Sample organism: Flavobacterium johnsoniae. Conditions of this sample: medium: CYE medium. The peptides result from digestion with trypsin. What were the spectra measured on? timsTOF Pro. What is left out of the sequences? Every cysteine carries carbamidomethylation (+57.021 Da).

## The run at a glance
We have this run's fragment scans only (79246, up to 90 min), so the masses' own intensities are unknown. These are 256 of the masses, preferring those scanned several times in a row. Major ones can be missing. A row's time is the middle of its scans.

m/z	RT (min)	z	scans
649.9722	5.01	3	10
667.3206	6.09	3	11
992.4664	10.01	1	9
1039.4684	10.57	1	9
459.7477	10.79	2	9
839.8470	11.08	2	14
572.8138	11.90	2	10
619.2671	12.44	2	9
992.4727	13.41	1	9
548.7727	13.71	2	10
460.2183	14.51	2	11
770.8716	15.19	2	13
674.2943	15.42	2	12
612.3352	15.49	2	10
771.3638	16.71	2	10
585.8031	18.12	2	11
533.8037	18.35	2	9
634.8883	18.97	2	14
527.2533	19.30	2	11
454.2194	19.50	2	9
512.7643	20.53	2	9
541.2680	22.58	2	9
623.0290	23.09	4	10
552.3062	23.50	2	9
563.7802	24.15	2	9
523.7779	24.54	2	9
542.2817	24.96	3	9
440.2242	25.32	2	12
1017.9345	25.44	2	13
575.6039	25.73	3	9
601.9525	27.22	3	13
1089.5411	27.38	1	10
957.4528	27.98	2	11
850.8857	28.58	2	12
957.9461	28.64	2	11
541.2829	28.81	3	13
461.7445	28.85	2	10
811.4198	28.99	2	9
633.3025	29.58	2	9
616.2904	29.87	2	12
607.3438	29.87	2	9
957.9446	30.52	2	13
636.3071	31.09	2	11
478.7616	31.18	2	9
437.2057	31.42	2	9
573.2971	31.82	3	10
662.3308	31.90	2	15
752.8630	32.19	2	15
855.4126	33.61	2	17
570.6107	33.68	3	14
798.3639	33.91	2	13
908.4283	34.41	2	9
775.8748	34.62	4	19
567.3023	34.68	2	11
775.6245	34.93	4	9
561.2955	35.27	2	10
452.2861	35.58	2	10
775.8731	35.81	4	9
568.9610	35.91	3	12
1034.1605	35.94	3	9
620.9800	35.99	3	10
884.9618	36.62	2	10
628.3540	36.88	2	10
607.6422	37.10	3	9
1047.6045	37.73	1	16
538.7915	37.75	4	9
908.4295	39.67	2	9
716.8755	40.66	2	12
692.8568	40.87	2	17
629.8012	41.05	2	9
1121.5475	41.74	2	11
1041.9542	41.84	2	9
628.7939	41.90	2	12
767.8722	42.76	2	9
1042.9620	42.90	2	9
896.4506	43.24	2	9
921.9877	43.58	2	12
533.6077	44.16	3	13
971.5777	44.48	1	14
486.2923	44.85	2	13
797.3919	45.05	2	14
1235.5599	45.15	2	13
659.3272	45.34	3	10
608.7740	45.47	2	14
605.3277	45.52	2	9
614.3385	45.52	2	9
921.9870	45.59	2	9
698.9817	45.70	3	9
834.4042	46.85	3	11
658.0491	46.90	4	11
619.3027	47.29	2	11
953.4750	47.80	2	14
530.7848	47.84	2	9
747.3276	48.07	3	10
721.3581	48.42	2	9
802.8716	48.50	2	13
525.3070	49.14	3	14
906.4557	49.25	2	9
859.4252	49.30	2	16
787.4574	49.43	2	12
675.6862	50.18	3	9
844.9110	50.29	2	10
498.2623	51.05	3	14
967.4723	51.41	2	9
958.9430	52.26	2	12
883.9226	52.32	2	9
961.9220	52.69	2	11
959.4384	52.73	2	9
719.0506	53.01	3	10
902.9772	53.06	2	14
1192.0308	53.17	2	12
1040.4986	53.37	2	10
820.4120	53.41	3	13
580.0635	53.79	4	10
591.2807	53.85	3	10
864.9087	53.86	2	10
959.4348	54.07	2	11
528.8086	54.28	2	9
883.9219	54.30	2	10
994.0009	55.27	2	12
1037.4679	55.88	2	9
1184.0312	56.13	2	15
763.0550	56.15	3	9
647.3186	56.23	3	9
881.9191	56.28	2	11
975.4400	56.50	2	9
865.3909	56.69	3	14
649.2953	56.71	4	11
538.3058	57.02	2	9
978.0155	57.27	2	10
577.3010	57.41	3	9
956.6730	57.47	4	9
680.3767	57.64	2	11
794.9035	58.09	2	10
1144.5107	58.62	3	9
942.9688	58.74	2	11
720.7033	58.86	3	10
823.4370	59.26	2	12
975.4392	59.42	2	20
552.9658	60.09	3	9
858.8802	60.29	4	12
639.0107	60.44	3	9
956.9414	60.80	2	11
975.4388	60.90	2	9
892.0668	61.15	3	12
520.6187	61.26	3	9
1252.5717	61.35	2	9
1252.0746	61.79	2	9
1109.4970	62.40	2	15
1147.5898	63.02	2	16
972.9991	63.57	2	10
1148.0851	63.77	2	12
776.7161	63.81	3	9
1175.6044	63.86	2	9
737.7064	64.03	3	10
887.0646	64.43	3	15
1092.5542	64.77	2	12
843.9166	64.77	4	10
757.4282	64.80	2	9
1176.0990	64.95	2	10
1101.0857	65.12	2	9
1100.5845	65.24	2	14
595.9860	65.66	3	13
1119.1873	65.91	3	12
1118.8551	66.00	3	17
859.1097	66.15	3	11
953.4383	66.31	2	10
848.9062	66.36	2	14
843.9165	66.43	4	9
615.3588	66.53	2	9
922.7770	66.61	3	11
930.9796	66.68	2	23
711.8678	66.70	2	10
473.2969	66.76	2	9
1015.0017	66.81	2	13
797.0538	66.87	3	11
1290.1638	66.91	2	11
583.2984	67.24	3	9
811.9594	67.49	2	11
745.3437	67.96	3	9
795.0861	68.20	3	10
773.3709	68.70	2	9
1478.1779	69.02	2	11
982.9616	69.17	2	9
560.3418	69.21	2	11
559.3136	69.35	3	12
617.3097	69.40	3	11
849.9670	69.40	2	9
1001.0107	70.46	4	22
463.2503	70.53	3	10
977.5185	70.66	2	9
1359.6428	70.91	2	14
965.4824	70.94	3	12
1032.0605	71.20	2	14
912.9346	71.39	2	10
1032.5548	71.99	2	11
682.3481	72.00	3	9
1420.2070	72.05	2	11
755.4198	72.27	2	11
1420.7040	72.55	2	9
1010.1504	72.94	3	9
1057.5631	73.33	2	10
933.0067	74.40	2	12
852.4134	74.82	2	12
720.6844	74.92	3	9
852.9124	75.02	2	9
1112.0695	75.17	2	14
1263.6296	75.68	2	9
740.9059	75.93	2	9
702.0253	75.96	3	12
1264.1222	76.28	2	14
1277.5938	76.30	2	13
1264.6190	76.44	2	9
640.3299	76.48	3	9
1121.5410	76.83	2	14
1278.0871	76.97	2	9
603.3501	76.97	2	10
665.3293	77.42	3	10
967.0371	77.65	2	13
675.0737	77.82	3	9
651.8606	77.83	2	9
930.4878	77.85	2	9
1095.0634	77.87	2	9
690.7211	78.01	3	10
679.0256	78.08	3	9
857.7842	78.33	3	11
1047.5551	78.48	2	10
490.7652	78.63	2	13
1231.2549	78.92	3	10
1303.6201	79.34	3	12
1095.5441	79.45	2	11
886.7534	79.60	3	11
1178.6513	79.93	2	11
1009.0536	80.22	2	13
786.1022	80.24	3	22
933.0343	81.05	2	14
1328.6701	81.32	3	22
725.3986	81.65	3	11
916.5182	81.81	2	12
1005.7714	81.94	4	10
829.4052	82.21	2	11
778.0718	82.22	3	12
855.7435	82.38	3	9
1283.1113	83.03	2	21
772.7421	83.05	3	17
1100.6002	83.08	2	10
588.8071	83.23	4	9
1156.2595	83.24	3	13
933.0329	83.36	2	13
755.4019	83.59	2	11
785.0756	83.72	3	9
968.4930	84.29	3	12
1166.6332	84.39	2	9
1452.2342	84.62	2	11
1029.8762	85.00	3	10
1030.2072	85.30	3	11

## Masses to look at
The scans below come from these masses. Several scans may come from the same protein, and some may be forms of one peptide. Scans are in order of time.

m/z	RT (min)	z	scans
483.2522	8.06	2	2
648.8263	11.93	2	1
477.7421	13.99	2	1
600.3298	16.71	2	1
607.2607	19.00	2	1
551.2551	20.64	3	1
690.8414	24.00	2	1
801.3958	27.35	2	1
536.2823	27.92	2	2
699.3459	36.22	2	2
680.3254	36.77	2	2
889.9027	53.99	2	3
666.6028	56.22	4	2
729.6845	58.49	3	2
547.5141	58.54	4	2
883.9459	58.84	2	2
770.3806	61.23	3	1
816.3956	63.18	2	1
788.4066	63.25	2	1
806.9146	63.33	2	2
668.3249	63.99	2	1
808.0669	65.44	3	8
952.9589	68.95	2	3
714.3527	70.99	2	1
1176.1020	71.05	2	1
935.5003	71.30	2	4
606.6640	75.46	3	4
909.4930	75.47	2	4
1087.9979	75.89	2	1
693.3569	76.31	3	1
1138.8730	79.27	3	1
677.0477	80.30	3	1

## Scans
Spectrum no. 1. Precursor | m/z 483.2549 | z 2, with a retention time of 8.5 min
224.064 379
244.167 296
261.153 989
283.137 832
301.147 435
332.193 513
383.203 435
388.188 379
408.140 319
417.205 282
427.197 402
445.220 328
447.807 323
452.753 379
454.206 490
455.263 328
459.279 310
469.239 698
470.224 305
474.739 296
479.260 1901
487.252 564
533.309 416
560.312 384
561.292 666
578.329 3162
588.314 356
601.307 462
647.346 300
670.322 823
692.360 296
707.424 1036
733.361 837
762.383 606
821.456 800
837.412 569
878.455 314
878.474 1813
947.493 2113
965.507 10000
Best candidate: SGDKVFAGGK
Match confidence: confident, 99%
Lower-ranked matches: -
Protein: Copper-exporting ATPase (Fjoh_2536, A5FGV9)
Peak labels:
parent+ 965.507
y6+ 578.329
y5+ 479.260
y9+ 878.474
y3+ 261.153
y8+ 821.456
b5-H2O+ 469.239
b8+ 762.383
b5+ 487.252
y4+ 332.193
b4+ 388.188
b5-NH3+ 470.224
parent-NH3++ 474.739

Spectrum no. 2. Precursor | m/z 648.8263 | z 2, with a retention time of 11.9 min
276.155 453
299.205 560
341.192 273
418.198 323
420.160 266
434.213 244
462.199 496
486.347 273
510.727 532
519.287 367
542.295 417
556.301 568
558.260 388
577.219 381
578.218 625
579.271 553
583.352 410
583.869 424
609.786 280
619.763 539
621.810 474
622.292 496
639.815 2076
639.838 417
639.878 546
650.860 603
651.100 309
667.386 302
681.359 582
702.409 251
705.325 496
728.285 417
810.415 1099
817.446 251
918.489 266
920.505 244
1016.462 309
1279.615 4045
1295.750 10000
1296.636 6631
Best candidate: QSYTDKANIEK
Match confidence: fairly confident, 90%
Lower-ranked matches: -
Protein: Carboxypeptidase regulatory-like domain-containing protein (SAMN05444388_104406, A0A1M5N398)
Peak labels:
parent+ 1296.636
parent-H2O++ 639.815
b5-NH3+ 578.218
y5-H2O+ 556.301
b4-H2O+ 462.199
b6-H2O+ 705.325
y2+ 276.155
b5-H2O+ 577.219
y8+ 918.489
y6+ 702.409
y7+ 817.446

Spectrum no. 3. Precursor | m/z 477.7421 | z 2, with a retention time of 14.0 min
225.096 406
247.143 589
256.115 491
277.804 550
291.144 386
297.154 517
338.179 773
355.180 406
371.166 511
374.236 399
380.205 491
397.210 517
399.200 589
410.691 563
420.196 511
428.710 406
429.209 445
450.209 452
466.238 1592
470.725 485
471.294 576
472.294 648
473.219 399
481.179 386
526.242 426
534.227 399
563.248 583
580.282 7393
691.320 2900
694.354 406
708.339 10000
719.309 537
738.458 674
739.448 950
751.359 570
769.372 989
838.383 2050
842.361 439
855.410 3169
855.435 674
Best candidate: VFQNQYR
Match confidence: confident, 99%
Lower-ranked matches: -
Protein: Copper-exporting ATPase (Fjoh_2536, A5FGV9)
Peak labels:
y5+ 708.339
y4+ 580.282
y6+ 855.410
y5-NH3+ 691.320
y6-NH3+ 838.383
y3+ 466.238
y2+ 338.179
b2+ 247.143
y4-NH3+ 563.248
internal QNQ 371.166
internal QNQY 534.227

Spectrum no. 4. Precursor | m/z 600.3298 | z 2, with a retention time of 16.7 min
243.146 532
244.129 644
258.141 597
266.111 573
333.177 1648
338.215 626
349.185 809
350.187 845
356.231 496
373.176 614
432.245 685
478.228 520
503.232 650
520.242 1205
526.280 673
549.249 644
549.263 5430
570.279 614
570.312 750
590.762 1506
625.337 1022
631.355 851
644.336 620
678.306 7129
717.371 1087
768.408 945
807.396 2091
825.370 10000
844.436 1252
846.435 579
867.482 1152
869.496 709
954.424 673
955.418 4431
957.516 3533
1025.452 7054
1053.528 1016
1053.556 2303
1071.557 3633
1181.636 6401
Best candidate: KNIQFHVGEK
Match confidence: confident, 99%
Lower-ranked matches: -
Protein: Hypothetical lipoprotein (Fjoh_0174, A5FNL0)
Peak labels:
y9+ 1071.557
y8+ 957.516
b9+ 1053.556
y3+ 333.177
y7+ 844.436
b7+ 867.482
b6+ 768.408
b5+ 631.355
y4+ 432.245
internal IQFH 526.280
b3-H2O+ 338.215
y2-H2O+ 258.141
b2+ 243.146
b3+ 356.231
Likely interfering peptide: TAAEFEAESSR [z=2] - b3+ 244.129, y3+ 349.185, y4+ 478.228, b5+ 520.242, y5+ 549.263, y6+ 678.306, y7+ 825.370, y9+ 1025.452

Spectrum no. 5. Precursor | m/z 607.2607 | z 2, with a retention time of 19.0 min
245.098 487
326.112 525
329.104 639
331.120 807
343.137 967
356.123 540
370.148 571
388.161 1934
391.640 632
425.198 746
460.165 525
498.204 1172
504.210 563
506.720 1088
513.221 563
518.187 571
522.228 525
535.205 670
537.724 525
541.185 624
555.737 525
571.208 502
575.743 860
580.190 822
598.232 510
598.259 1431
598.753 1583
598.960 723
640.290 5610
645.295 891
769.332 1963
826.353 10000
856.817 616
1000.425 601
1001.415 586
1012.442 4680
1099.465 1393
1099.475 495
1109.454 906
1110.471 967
Best candidate: NSWGETNDYK
Match confidence: confident, 99%
Lower-ranked matches: -
Protein: Aminopeptidase (SAMN05444388_101787, A0A1M6Q3V5)
Peak labels:
y7+ 826.353
y5+ 640.290
y8+ 1012.442
y6+ 769.332
b3+ 388.161
y9+ 1099.465
y8-NH3++ 498.204
y8++ 506.720
y3+ 425.198
b3-H2O+ 370.148
internal ETND 460.165

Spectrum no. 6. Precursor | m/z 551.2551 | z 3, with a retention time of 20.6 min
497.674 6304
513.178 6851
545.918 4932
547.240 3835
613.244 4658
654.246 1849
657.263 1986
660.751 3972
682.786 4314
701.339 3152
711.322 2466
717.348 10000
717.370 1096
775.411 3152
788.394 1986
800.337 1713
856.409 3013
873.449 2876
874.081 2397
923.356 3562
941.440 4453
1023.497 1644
Best candidate: not identified

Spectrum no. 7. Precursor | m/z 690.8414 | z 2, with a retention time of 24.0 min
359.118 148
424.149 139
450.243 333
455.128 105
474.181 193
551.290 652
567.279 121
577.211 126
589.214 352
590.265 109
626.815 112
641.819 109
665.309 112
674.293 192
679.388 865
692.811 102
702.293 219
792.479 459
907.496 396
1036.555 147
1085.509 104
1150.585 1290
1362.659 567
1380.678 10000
Best candidate: ETNEFLGWSGIK
Match confidence: tentative, 45%
Lower-ranked matches: ETNEFIGWSGIK [tentative, 45%]
Leucine and isoleucine cannot be told apart here.
Protein: Protein N-acetyltransferase, RimJ/RimL family (SAMN05444388_102623, A0A1M5JQ28)
Peak labels (top candidate):
parent+ 1380.678
y10+ 1150.585
y8+ 907.496
b4+ 474.181
y9+ 1036.555
y10-NH3++ 567.279

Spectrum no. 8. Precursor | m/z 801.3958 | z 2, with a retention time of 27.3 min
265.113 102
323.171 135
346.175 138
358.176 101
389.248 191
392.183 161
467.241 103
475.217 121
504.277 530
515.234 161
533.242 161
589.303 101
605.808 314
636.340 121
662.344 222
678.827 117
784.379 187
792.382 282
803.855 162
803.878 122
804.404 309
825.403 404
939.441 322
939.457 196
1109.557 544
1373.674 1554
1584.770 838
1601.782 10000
Best candidate: EVYTGLNYGTDKNK
Match confidence: confident, 99%
Lower-ranked matches: -
Protein: Aminopeptidase (SAMN05444388_101787, A0A1M6Q3V5)
Peak labels:
parent+ 1601.782
y12+ 1373.674
y10+ 1109.557
y4+ 504.277
y7+ 825.403
y11++ 605.808
parent-H2O++ 792.382
y6+ 662.344
y8+ 939.457
y3+ 389.248
b3+ 392.183
b4-H2O+ 475.217
y12-NH3++ 678.827

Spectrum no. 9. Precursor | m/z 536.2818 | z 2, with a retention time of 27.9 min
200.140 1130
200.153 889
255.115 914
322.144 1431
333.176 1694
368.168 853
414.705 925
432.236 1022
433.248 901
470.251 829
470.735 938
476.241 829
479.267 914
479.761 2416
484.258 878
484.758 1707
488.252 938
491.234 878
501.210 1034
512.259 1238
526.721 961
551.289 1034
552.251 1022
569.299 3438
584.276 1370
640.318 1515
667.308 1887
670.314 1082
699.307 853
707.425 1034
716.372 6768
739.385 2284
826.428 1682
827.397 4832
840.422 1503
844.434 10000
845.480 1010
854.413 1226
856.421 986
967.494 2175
Compared with scan 4, the neutral mass is about 128.10 Da lighter. The peaks in common include scan 4's y3+ and y7+. Shifted by that mass: that scan's b6+ to 640.318 (b5+ here), b7+ to 739.385 (b6+ here).
Best candidate: NIQFHVGEK
Match confidence: confident, 99%
Lower-ranked matches: -
Protein: Hypothetical lipoprotein (Fjoh_0174, A5FNL0)
Peak labels:
y7+ 844.434
y6+ 716.372
y7-NH3+ 827.397
y5+ 569.299
b6+ 739.385
y3+ 333.176
y7-H2O+ 826.428
b5+ 640.318
internal QFHV 512.259
a2+ 200.140
y5-H2O+ 551.289
y8++ 479.267
y8-H2O++ 470.251

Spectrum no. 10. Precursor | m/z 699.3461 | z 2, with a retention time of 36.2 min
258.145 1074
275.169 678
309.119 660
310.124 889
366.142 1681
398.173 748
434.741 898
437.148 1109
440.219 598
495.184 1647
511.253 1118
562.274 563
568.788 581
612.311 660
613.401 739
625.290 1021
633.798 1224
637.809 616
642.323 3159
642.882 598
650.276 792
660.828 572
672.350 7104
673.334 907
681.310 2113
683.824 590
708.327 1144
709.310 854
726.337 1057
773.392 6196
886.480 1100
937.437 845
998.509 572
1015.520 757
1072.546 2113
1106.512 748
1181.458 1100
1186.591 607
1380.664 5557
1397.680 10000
Best candidate: NPNGELTPNWQK
Match confidence: confident, 99%
Lower-ranked matches: -
Protein: Aminopeptidase (SAMN05444388_101787, A0A1M6Q3V5)
Peak labels:
parent+ 1397.680
y5+ 672.350
y6+ 773.392
y11++ 642.323
y9+ 1072.546
b4-NH3+ 366.142
b5-NH3+ 495.184
y11-NH3++ 633.798
b7-H2O+ 708.327
internal PNGEL 511.253
y7+ 886.480
y2-NH3+ 258.145
b7+ 726.337
b6+ 625.290
y7-H2O++ 434.741
b7-NH3+ 709.310
b9+ 937.437
y8+ 1015.520
b10-NH3+ 1106.512
y2+ 275.169
b3-NH3+ 309.119
y10+ 1186.591
y8-NH3+ 998.509

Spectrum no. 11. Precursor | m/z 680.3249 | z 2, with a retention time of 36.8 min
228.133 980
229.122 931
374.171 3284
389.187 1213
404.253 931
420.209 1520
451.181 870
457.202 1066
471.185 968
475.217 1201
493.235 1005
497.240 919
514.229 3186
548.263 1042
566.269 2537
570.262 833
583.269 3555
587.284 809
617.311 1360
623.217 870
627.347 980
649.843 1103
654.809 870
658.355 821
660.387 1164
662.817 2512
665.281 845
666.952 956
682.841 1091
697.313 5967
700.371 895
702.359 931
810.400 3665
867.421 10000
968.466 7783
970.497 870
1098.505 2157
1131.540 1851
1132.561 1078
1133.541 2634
Against scan 8, the neutral mass is about 242.14 Da lighter. Moved by the same mass: scan 8's y6+ to 420.209 (y4+ here), y7+ to 583.269 (y5+ here), y8+ to 697.313 (y6+ here), y10+ to 867.421 (y8+ here), y12+ to 1131.540 (y10+ here).
Best candidate: EVYTGLNYGTDK
Match confidence: confident, 99%
Lower-ranked matches: -
Protein: Aminopeptidase (SAMN05444388_101787, A0A1M6Q3V5)
Peak labels:
y8+ 867.421
y9+ 968.466
y6+ 697.313
y7+ 810.400
y5+ 583.269
b3-H2O+ 374.171
y10++ 566.269
b10+ 1098.505
y10+ 1131.540
y4+ 420.209
b4-H2O+ 475.217
b4+ 493.235
internal LN 228.133
b2+ 229.122

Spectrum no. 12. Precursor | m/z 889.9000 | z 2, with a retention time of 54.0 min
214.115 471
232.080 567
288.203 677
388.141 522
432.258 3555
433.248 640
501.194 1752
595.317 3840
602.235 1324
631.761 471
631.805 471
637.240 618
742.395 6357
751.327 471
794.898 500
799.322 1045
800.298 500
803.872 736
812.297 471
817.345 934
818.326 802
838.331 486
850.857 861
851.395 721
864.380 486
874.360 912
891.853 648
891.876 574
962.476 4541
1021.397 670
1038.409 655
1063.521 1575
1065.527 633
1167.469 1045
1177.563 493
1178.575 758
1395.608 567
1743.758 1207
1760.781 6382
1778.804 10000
Best candidate: GDVNDTNTGYFYGSIR
Match confidence: confident, 99%
Lower-ranked matches: -
Protein: Lipid A deacylase LpxR family protein (SAMN05444388_111132, A0A1M5TH62)
Peak labels:
parent+ 1778.804
y6+ 742.395
y8+ 962.476
y5+ 595.317
y4+ 432.258
b5+ 501.194
y9+ 1063.521
b6+ 602.235
b8-H2O+ 799.322
b11-NH3+ 1167.469
b8+ 817.345
b9+ 874.360
y14++ 803.872
y2+ 288.203
b8-NH3+ 800.298
y10+ 1177.563

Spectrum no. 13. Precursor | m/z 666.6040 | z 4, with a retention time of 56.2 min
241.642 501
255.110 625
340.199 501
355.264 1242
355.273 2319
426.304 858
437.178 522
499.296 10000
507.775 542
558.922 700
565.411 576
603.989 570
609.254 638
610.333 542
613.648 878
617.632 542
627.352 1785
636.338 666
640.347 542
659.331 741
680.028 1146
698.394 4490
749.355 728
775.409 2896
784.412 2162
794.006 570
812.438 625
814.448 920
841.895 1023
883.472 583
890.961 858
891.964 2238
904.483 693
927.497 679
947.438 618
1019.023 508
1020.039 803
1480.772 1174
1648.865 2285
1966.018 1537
Best candidate: KLIPIYDSNLHDASVNANAQPNIR
Match confidence: fairly confident, 90%
Lower-ranked matches: -
Protein: Lipid A deacylase LpxR family protein (SAMN05444388_111132, A0A1M5TH62)
Peak labels:
y4+ 499.296
y6+ 698.394
b14-H2O++ 775.409
b3+ 355.273
b15-H2O+ 1648.865
b14++ 784.412
y5+ 627.352
b18+ 1966.018
b13+ 1480.772
b16++ 890.961
y7+ 812.438
y8+ 883.472
b5+ 565.411
y5-NH3+ 610.333
b19++ 1019.023
y4-NH3++ 241.642

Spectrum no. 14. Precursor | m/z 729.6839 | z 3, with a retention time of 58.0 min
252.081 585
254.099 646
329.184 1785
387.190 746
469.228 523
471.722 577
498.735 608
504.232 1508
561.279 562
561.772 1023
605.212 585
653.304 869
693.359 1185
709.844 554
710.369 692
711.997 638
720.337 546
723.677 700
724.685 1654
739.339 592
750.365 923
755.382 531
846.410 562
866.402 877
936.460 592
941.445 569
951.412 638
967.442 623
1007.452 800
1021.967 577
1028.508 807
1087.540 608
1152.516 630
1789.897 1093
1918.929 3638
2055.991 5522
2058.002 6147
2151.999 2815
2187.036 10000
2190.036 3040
Best candidate: MHGAVTLGDGGALHDVTNMYK
Match confidence: fairly confident, 90%
Lower-ranked matches: -
Protein: Aminopeptidase (SAMN05444388_101787, A0A1M6Q3V5)
Peak labels:
parent+ 2187.036
y20+ 2055.991
y19+ 1918.929
internal GAVT 329.184
y8++ 504.232
y12++ 653.304
y20++ 1028.508
y8+ 1007.452
internal TLGD 387.190
parent-H2O+++ 723.677
b7+ 710.369
b11++ 498.735
y14++ 739.339
y16++ 846.410
y6+ 755.382

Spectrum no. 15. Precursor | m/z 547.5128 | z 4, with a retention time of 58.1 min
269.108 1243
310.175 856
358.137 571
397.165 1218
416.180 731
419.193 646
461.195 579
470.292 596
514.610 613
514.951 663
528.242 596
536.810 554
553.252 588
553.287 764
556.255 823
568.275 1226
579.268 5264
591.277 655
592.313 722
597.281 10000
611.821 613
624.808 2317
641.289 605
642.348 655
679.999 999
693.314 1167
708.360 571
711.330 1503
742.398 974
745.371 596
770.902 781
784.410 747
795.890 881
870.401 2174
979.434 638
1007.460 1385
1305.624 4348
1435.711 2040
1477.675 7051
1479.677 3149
Best candidate: MHGAVTLGDGGALHDVTNMYK
Match confidence: fairly confident, 90%
Lower-ranked matches: -
Protein: Aminopeptidase (SAMN05444388_101787, A0A1M6Q3V5)
Peak labels:
b6+ 597.281
y14+ 1477.675
b6-H2O+ 579.268
y12+ 1305.624
y11++ 624.808
y7+ 870.401
y8+ 1007.460
b2+ 269.108
b4+ 397.165
y15++ 795.890
y2+ 310.175

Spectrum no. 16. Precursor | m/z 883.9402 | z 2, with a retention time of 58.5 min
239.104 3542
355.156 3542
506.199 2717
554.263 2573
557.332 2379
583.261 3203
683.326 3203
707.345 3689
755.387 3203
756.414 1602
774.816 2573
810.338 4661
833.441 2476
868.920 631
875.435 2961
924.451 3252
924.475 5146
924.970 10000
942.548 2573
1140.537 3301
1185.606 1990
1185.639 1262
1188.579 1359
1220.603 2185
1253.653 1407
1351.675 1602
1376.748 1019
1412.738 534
Best candidate: AGEPVEDELAQAPALQ[Deamidated]K
Match confidence: doubtful, 30%
Lower-ranked matches: -
Protein: cytochrome-c oxidase (Fjoh_2537, A5FGW0), if the peptide is right
Peak labels:
b4+ 355.156
b6+ 583.261
y14++ 755.387
parent-NH3++ 875.435
y5+ 557.332
y7+ 756.414
y13+ 1412.738

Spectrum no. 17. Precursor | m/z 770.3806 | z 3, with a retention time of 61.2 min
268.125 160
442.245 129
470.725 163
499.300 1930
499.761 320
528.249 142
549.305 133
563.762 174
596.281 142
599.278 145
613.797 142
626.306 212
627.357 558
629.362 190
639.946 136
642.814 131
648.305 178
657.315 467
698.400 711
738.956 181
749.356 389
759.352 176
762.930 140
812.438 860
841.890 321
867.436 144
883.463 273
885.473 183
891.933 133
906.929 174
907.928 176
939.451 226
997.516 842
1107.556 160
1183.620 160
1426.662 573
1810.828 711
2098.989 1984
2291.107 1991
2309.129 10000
Against scan 13, the neutral mass is about 354.27 Da lighter. Recurring here: that scan's y4+, y5+, y6+, y7+ and y8+. Moved by the same mass, divided by the ion's charge: scan 13's b19++ to 841.890 (b16++ here).
Best candidate: PIYDSNLHDASVNANAQPNIR
Match confidence: confident, 99%
Lower-ranked matches: -
Protein: Lipid A deacylase LpxR family protein (SAMN05444388_111132, A0A1M5TH62)
Peak labels:
parent+ 2309.129
y19+ 2098.989
y4+ 499.300
y7+ 812.438
y9+ 997.516
y6+ 698.400
b17+ 1810.828
b13+ 1426.662
y5+ 627.357
b14++ 749.356
b16++ 841.890
y8+ 883.463
b12-NH3++ 648.305
b10++ 563.762
b8++ 470.725
y11+ 1183.620
y16++ 867.436
b9++ 528.249
y8++ 442.245

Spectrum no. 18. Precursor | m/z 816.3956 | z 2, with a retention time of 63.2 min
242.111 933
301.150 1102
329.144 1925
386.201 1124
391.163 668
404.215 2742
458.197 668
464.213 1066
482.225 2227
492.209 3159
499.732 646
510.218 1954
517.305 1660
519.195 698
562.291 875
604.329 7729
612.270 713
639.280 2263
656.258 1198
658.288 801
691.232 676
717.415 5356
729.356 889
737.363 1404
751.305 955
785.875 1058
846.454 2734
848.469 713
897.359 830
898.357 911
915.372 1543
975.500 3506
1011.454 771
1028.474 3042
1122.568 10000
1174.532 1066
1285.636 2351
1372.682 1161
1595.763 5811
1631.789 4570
Best candidate: GTTSYFEEISLEQK
Match confidence: confident, 99%
Lower-ranked matches: -
Protein: Hypothetical lipoprotein (Fjoh_0174, A5FNL0)
Peak labels:
y9+ 1122.568
y5+ 604.329
y6+ 717.415
parent+ 1631.789
y8+ 975.500
b5-H2O+ 492.209
b9+ 1028.474
y3+ 404.215
y7+ 846.454
y10+ 1285.636
b6-H2O+ 639.280
a5+ 482.225
b5+ 510.218
b4-H2O+ 329.144
y4+ 517.305
b8+ 915.372
y12++ 737.363
y11+ 1372.682
y3-H2O+ 386.201
b3-H2O+ 242.111
b8-H2O+ M+1 898.357
b8-H2O+ 897.359

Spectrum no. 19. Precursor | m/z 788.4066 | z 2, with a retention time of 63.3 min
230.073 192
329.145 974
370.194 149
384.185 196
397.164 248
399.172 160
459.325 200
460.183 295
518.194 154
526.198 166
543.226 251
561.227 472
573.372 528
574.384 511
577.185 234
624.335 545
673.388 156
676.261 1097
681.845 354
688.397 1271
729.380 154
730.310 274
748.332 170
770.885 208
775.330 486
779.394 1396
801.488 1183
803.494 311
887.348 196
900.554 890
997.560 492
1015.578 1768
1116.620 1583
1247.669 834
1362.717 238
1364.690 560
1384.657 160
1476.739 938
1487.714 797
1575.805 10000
Best candidate: VNDMTDVIDNALKK
Match confidence: confident, 99%
Lower-ranked matches: -
Protein: Aminopeptidase (SAMN05444388_101787, A0A1M6Q3V5)
Peak labels:
parent+ 1575.805
y9+ 1015.578
y10+ 1116.620
parent-H2O++ 779.394
y6+ 688.397
y7+ 801.488
b6+ 676.261
b3+ 329.145
y13+ 1476.739
y8+ 900.554
y11+ 1247.669
y11++ 624.335
y5+ 573.372
y9-H2O+ 997.560
b7+ 775.330
b5+ 561.227
y12++ 681.845
b4+ 460.183
b5-H2O+ 543.226
y12+ 1362.717
y4+ 459.325

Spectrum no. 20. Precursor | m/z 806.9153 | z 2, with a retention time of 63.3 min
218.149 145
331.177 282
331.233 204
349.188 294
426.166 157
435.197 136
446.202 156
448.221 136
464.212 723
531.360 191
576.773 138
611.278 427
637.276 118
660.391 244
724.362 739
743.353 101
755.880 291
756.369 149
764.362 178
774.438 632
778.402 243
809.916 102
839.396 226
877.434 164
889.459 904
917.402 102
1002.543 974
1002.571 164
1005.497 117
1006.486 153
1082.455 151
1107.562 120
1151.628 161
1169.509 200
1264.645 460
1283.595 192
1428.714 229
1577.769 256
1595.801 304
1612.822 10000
Best candidate: GKYDFLDNESILAK
Match confidence: confident, 99%
Lower-ranked matches: -
Protein: Copper-exporting ATPase (Fjoh_2536, A5FGV9)
Peak labels:
parent+ 1612.822
y9+ 1002.543
y8+ 889.459
b6+ 724.362
b4+ 464.212
y7+ 774.438
y11+ 1264.645
b5+ 611.278
b3+ 349.188
b3-H2O+ 331.177
y6+ 660.391
y13++ 778.402
b7+ 839.396
y3+ 331.233
b10+ 1169.509
internal YDF 426.166
b4-H2O+ 446.202
y2+ 218.149

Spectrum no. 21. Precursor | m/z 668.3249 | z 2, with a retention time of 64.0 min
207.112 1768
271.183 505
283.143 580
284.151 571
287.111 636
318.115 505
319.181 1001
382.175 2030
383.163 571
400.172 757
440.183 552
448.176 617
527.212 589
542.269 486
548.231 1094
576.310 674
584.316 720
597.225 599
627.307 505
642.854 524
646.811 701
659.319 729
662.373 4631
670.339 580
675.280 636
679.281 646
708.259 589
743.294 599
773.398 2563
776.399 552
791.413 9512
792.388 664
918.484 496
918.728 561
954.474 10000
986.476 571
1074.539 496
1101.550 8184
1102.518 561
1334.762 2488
Best candidate: SFFYESESVLK
Match confidence: fairly confident, 90%
Lower-ranked matches: -
Protein: Lipid A deacylase LpxR family protein (SAMN05444388_111132, A0A1M5TH62)
Peak labels:
y8+ 954.474
y7+ 791.413
y9+ 1101.550
y6+ 662.373
y7-H2O+ 773.398
b3+ 382.175
a2+ 207.112
parent-H2O++ 659.319
b6-H2O+ 743.294
internal FYES 527.212
internal FYE 440.183
y9-H2O++ 542.269

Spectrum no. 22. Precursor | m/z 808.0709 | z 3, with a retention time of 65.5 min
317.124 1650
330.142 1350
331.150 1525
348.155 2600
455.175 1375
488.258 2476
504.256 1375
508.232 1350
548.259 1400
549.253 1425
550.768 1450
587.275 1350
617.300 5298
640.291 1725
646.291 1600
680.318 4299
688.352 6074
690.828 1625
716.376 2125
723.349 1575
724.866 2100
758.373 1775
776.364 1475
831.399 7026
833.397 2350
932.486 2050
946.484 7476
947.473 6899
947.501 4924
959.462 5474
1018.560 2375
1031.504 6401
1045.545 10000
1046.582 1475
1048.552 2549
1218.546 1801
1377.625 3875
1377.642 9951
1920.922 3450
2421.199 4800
Best candidate: KMNAMISLGVPYSAQDVENAQR
Match confidence: fairly confident, 90%
Lower-ranked matches: -
Protein: cytochrome-c oxidase (Fjoh_2537, A5FGW0)
Peak labels:
b10+ 1045.545
y12+ 1377.642
b9+ 946.484
y7+ 831.399
b13-NH3++ 688.352
y8+ 959.462
y5+ 617.300
y12-H2O++ 680.318
internal PYS 348.155
y4+ 488.258
y6+ 716.376
b7-H2O+ 758.373
b7+ 776.364
internal PYS-H2O 330.142

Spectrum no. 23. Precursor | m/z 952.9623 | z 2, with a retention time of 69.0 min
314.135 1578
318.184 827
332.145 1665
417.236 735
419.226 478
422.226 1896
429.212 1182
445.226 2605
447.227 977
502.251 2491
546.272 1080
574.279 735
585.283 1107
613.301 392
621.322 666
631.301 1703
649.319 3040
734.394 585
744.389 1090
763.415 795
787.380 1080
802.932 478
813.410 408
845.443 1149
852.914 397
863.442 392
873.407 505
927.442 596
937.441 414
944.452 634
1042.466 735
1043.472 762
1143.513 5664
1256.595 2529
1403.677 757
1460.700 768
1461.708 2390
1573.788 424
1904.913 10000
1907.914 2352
Best candidate: TTEIGFITDNDLYTSSK
Match confidence: confident, 99%
Lower-ranked matches: -
Protein: Lipid A deacylase LpxR family protein (SAMN05444388_111132, A0A1M5TH62)
Peak labels:
parent+ 1904.913
y10+ 1143.513
b6+ 649.319
b4+ 445.226
y11+ 1256.595
b5+ 502.251
y4+ 422.226
b6-H2O+ 631.301
b3+ 332.145
b3-H2O+ 314.135
b8-H2O+ 845.443
y5+ 585.283
b7-H2O+ 744.389
y14++ 787.380
internal EIGF 447.227
y13+ 1460.700
y9+ M+1 1043.472
y12+ 1403.677
a4+ 417.236
y9+ 1042.466
a6+ 621.322
parent-NH3++ 944.452
y8+ 927.442
internal GFIT 419.226
y14+ 1573.788
y7+ 813.410
b8+ 863.442

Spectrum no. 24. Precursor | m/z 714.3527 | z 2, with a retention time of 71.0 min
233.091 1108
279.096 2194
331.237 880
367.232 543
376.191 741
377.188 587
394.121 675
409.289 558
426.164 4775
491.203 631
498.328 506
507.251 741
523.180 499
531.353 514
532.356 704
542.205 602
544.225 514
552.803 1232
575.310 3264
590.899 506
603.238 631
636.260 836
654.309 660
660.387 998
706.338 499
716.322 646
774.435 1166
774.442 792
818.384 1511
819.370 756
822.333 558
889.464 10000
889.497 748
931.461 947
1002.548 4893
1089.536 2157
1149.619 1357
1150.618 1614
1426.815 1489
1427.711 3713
Relative to scan 20, this peptide measures about 185.13 Da lighter. The peaks in common include scan 20's y3+, y6+, y7+, y8+ and y9+. Moved by the same mass: scan 20's b5+ to 426.164 (b3+ here).
Best candidate: YDFLDNESILAK
Match confidence: confident, 99%
Lower-ranked matches: -
Protein: Copper-exporting ATPase (Fjoh_2536, A5FGV9)
Peak labels:
y8+ 889.464
y9+ 1002.548
b3+ 426.164
parent+ 1427.711
y10++ 575.310
b2+ 279.096
y10+ M+1 1150.618
y10+ 1149.619
y7+ 774.435
y6+ 660.387
y3+ 331.237
b5-H2O+ 636.260
y5+ 531.353
Likely interfering peptide: LLLSAINNWEQK [z=2] - b5+ 498.328, y6+ 818.384, y7+ 931.461, y9+ 1089.536

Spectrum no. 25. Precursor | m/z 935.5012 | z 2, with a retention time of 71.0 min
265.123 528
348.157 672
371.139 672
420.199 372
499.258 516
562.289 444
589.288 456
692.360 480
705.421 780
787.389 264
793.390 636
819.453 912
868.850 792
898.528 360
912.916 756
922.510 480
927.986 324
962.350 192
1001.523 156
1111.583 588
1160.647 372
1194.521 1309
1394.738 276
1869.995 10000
Best candidate: EAFKFTEVVNLGTTSVK
Match confidence: fairly confident, 90%
Lower-ranked matches: -
Protein: Aminopeptidase (SAMN05444388_101787, A0A1M6Q3V5)
Peak labels:
parent+ 1869.995
y8+ 819.453
y7+ 705.421
b3+ 348.157
y13+ 1394.738

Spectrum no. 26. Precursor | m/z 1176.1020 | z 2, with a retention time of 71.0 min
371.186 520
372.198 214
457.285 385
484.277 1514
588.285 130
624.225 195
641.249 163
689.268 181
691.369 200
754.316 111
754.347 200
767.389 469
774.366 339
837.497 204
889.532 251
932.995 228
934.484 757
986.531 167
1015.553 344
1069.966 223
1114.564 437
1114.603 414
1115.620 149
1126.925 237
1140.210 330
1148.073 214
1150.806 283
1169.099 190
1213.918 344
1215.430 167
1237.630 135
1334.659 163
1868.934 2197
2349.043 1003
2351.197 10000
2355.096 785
Best candidate: IADAIPGENNELPESTEITLPK
Match confidence: tentative, 60%
Lower-ranked matches: -
Protein: PorV/PorQ family protein (SAMN05444388_103276, A0A1M5KZV2), if the peptide is right
Peak labels:
parent+ 2351.197
b5+ 484.277
y17++ 934.484
b4+ 371.186
b8+ 767.389
y10+ 1114.603
b13+ 1334.659
b12+ 1237.630

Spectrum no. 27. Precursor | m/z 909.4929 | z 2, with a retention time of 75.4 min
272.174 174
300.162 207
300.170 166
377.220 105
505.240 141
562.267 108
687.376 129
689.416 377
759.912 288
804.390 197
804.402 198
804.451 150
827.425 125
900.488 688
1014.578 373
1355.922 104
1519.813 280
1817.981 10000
Best candidate: WLFDNKPLDISLTQK
Match confidence: fairly confident, 90%
Lower-ranked matches: -
Protein: cytochrome-c oxidase (Fjoh_2537, A5FGW0)
Peak labels:
parent+ 1817.981
parent-H2O++ 900.488
y6+ 689.416
y9+ 1014.578
y13++ 759.912
b6+ 804.402
a2+ 272.174
b2+ 300.170
y7+ 804.451
b14-H2O++ 827.425
b4+ 562.267

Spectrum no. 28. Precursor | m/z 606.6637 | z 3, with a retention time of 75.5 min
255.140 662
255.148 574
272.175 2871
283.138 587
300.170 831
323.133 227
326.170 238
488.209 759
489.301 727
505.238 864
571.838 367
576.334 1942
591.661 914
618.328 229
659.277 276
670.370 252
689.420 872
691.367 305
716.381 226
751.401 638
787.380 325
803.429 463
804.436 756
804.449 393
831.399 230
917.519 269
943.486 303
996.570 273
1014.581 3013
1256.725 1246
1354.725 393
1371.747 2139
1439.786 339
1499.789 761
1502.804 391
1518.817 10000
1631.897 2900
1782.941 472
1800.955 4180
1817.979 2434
The same neutral mass as scan 27, in a different charge state and at about the same time. The peaks in common include scan 27's b2+, y6+, y7+ and y9+.
Best candidate: WLFDNKPLDISLTQK
Match confidence: confident, 99%
Lower-ranked matches: -
Protein: cytochrome-c oxidase (Fjoh_2537, A5FGW0)
Peak labels:
y13+ 1518.817
y9+ 1014.581
y14+ 1631.897
a2+ 272.175
parent+ 1817.979
y12+ 1371.747
y5+ 576.334
y11+ 1256.725
y6+ 689.420
internal FDNK 505.238
b2+ 300.170
y4+ 489.301
y13-NH3++ 751.401
y7+ 804.449
y12-NH3+ 1354.725
y10++ 571.838
b6-NH3+ 787.380
b5-NH3+ 659.277
y9-H2O+ 996.570
y8+ 917.519
internal PLD 326.170

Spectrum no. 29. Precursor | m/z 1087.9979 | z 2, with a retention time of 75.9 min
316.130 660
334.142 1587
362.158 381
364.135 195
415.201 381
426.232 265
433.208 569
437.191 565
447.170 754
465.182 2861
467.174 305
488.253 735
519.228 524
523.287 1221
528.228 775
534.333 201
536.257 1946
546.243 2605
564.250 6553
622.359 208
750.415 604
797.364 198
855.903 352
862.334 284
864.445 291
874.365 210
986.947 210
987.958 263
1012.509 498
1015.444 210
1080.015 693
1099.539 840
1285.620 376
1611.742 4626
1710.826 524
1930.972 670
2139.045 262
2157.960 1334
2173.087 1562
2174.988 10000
Best candidate: TTMMVPDNWSFDQVYNVK
Match confidence: confident, 99%
Lower-ranked matches: -
Protein: Aminopeptidase (SAMN05444388_101787, A0A1M6Q3V5)
Peak labels:
parent+ 2174.988
b5+ 564.250
y13+ 1611.742
b4+ 465.182
b5-H2O+ 546.243
a5+ 536.257
b3+ 334.142
y4+ 523.287
y9+ 1099.539
b4-H2O+ 447.170
b3-H2O+ 316.130
y6+ 750.415
a4+ 437.191
y8+ 1012.509
internal MMV 362.158
y10+ 1285.620
y14++ 855.903
y16++ 986.947
y5+ 622.359
y13-H2O++ 797.364
internal TMM 364.135

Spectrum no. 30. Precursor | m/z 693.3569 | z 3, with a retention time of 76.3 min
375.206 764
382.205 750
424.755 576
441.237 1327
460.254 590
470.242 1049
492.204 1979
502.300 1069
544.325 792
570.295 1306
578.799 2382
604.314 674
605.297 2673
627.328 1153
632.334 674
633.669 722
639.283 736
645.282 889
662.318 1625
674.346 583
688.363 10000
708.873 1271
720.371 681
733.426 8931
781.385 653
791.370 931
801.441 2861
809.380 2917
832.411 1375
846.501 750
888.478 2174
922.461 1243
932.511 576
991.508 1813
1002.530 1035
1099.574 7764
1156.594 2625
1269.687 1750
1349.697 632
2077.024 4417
Best candidate: TDFQIGFIGPNSLGENLQK
Match confidence: confident, 99%
Lower-ranked matches: -
Protein: Lipid A deacylase LpxR family protein (SAMN05444388_111132, A0A1M5TH62)
Peak labels:
y6+ 688.363
y10+ 1099.574
b7+ 809.380
y7+ 801.441
b5+ 605.297
y11+ 1156.594
y11++ 578.799
y8+ 888.478
b4+ 492.204
y12+ 1269.687
b6+ 662.318
y11-NH3++ 570.295
y13++ 708.873
b8+ 922.461
y4+ 502.300
y9+ 1002.530
b7-H2O+ 791.370
b6-NH3+ 645.282
internal IGPN 382.205
a7+ 781.385

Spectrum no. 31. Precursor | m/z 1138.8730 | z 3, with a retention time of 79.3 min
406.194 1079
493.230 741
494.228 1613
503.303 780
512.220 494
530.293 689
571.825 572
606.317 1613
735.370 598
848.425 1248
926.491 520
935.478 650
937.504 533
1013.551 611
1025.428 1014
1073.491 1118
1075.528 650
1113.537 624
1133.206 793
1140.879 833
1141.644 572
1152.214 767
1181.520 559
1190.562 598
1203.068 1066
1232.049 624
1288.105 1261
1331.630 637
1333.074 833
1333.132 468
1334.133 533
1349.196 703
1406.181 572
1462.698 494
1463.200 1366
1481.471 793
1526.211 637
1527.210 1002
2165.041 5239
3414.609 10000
Best candidate: TVYEIFSLNDLTCYYDFEKSPGATPQDIK
Match confidence: fairly confident, 90%
Lower-ranked matches: -
Protein: Copper-exporting ATPase (Fjoh_2536, A5FGV9)
Peak labels:
parent+ 3414.609
b5+ 606.317
y22++ 1288.105
y15++ 848.425
parent-NH3+++ 1133.206
b4+ 493.230
b8-H2O+ 935.478
y23++ 1331.630
y26++ 1526.211
b6-H2O+ 735.370
y11+ 1141.644
y9+ 926.491

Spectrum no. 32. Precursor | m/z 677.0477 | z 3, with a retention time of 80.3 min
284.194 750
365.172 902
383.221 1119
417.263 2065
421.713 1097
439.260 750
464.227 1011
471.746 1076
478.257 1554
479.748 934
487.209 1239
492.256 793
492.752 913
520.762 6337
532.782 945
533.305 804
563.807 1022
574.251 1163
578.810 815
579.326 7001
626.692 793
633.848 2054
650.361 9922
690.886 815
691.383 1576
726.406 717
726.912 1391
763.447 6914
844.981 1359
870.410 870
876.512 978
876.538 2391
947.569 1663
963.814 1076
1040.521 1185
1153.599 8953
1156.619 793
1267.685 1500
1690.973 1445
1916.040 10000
Best candidate: IPMNEREIVALIAYIQR
Match confidence: confident, 99%
Lower-ranked matches: -
Protein: cytochrome-c oxidase (Fjoh_2537, A5FGW0)
Peak labels:
y16+ 1916.040
y5+ 650.361
b10+ 1153.599
y4+ 579.326
y6+ 763.447
y7+ 876.538
b11++ 633.848
y8+ 947.569
b9-H2O++ 532.782
b7+ 870.410
b8++ 492.256

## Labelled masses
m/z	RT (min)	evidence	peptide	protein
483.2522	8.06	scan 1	SGDKVFAGGK	Copper-exporting ATPase (A5FGV9)
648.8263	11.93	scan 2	QSYTDKANIEK	Carboxypeptidase regulatory-like domain-containing protein (A0A1M5N398)
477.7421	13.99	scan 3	VFQNQYR	Copper-exporting ATPase (A5FGV9)
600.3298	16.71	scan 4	KNIQFHVGEK	Hypothetical lipoprotein (A5FNL0)
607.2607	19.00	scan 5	NSWGETNDYK	Aminopeptidase (A0A1M6Q3V5)
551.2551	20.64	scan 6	unknown	-
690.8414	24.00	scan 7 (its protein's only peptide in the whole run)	ETNEFLGWSGIK (I or L uncertain)	Protein N-acetyltransferase, RimJ/RimL family (A0A1M5JQ28) (rests on one peptide)
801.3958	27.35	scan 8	EVYTGLNYGTDKNK	Aminopeptidase (A0A1M6Q3V5)
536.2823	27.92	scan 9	NIQFHVGEK	Hypothetical lipoprotein (A5FNL0)
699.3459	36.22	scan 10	NPNGELTPNWQK	Aminopeptidase (A0A1M6Q3V5)
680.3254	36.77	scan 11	EVYTGLNYGTDK	Aminopeptidase (A0A1M6Q3V5)
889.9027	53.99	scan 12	GDVNDTNTGYFYGSIR	Lipid A deacylase LpxR family protein (A0A1M5TH62)
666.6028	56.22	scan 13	KLIPIYDSNLHDASVNANAQPNIR	Lipid A deacylase LpxR family protein (A0A1M5TH62)
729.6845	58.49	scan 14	MHGAVTLGDGGALHDVTNMYK	Aminopeptidase (A0A1M6Q3V5)
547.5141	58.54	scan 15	MHGAVTLGDGGALHDVTNMYK	Aminopeptidase (A0A1M6Q3V5)
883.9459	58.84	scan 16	AGEPVEDELAQAPALQ[Deamidated]K (only a guess)	cytochrome-c oxidase (A5FGW0), if the peptide is right
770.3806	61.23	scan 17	PIYDSNLHDASVNANAQPNIR	Lipid A deacylase LpxR family protein (A0A1M5TH62)
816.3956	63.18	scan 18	GTTSYFEEISLEQK	Hypothetical lipoprotein (A5FNL0)
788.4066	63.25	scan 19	VNDMTDVIDNALKK	Aminopeptidase (A0A1M6Q3V5)
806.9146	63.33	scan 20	GKYDFLDNESILAK	Copper-exporting ATPase (A5FGV9)
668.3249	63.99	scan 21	SFFYESESVLK	Lipid A deacylase LpxR family protein (A0A1M5TH62)
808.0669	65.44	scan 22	KMNAMISLGVPYSAQDVENAQR	cytochrome-c oxidase (A5FGW0)
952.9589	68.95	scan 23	TTEIGFITDNDLYTSSK	Lipid A deacylase LpxR family protein (A0A1M5TH62)
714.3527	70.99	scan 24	YDFLDNESILAK	Copper-exporting ATPase (A5FGV9)
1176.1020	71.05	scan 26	IADAIPGENNELPESTEITLPK (uncertain)	PorV/PorQ family protein (A0A1M5KZV2), if the peptide is right
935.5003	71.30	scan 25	EAFKFTEVVNLGTTSVK	Aminopeptidase (A0A1M6Q3V5)
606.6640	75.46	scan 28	WLFDNKPLDISLTQK	cytochrome-c oxidase (A5FGW0)
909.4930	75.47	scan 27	WLFDNKPLDISLTQK	cytochrome-c oxidase (A5FGW0)
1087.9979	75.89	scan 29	TTMMVPDNWSFDQVYNVK	Aminopeptidase (A0A1M6Q3V5)
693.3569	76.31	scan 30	TDFQIGFIGPNSLGENLQK	Lipid A deacylase LpxR family protein (A0A1M5TH62)
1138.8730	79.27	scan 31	TVYEIFSLNDLTCYYDFEKSPGATPQDIK	Copper-exporting ATPase (A5FGV9)
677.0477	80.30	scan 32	IPMNEREIVALIAYIQR	cytochrome-c oxidase (A5FGW0)

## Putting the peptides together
- Scans 1, 3, 20, 24 and 31: 5 peptides of Copper-exporting ATPase (Fjoh_2536, A5FGV9). These scans cover residues 33-75, 365-374 and 611-617 of its 795 residues.
- Scans 4, 9 and 18: 3 peptides of Hypothetical lipoprotein (Fjoh_0174, A5FNL0). These scans cover residues 74-83 and 228-241 of its 250 residues.
- Scans 5, 8, 10, 11, 14, 15, 19, 25 and 29: 8 peptides of Aminopeptidase (SAMN05444388_101787, A0A1M6Q3V5). These scans cover residues 42-58, 109-129, 137-150, 168-179, 235-266 and 355-364 of its 398 residues.
- Scans 12, 13, 17, 21, 23 and 30: 6 peptides of Lipid A deacylase LpxR family protein (SAMN05444388_111132, A0A1M5TH62). These scans cover residues 25-41, 107-136, 208-231 and 298-313 of its 319 residues.
- Scans 22, 27, 28 and 32: 3 peptides of cytochrome-c oxidase (Fjoh_2537, A5FGW0). These scans cover residues 626-662 and 700-716 of its 727 residues. Scan 16 may belong here too.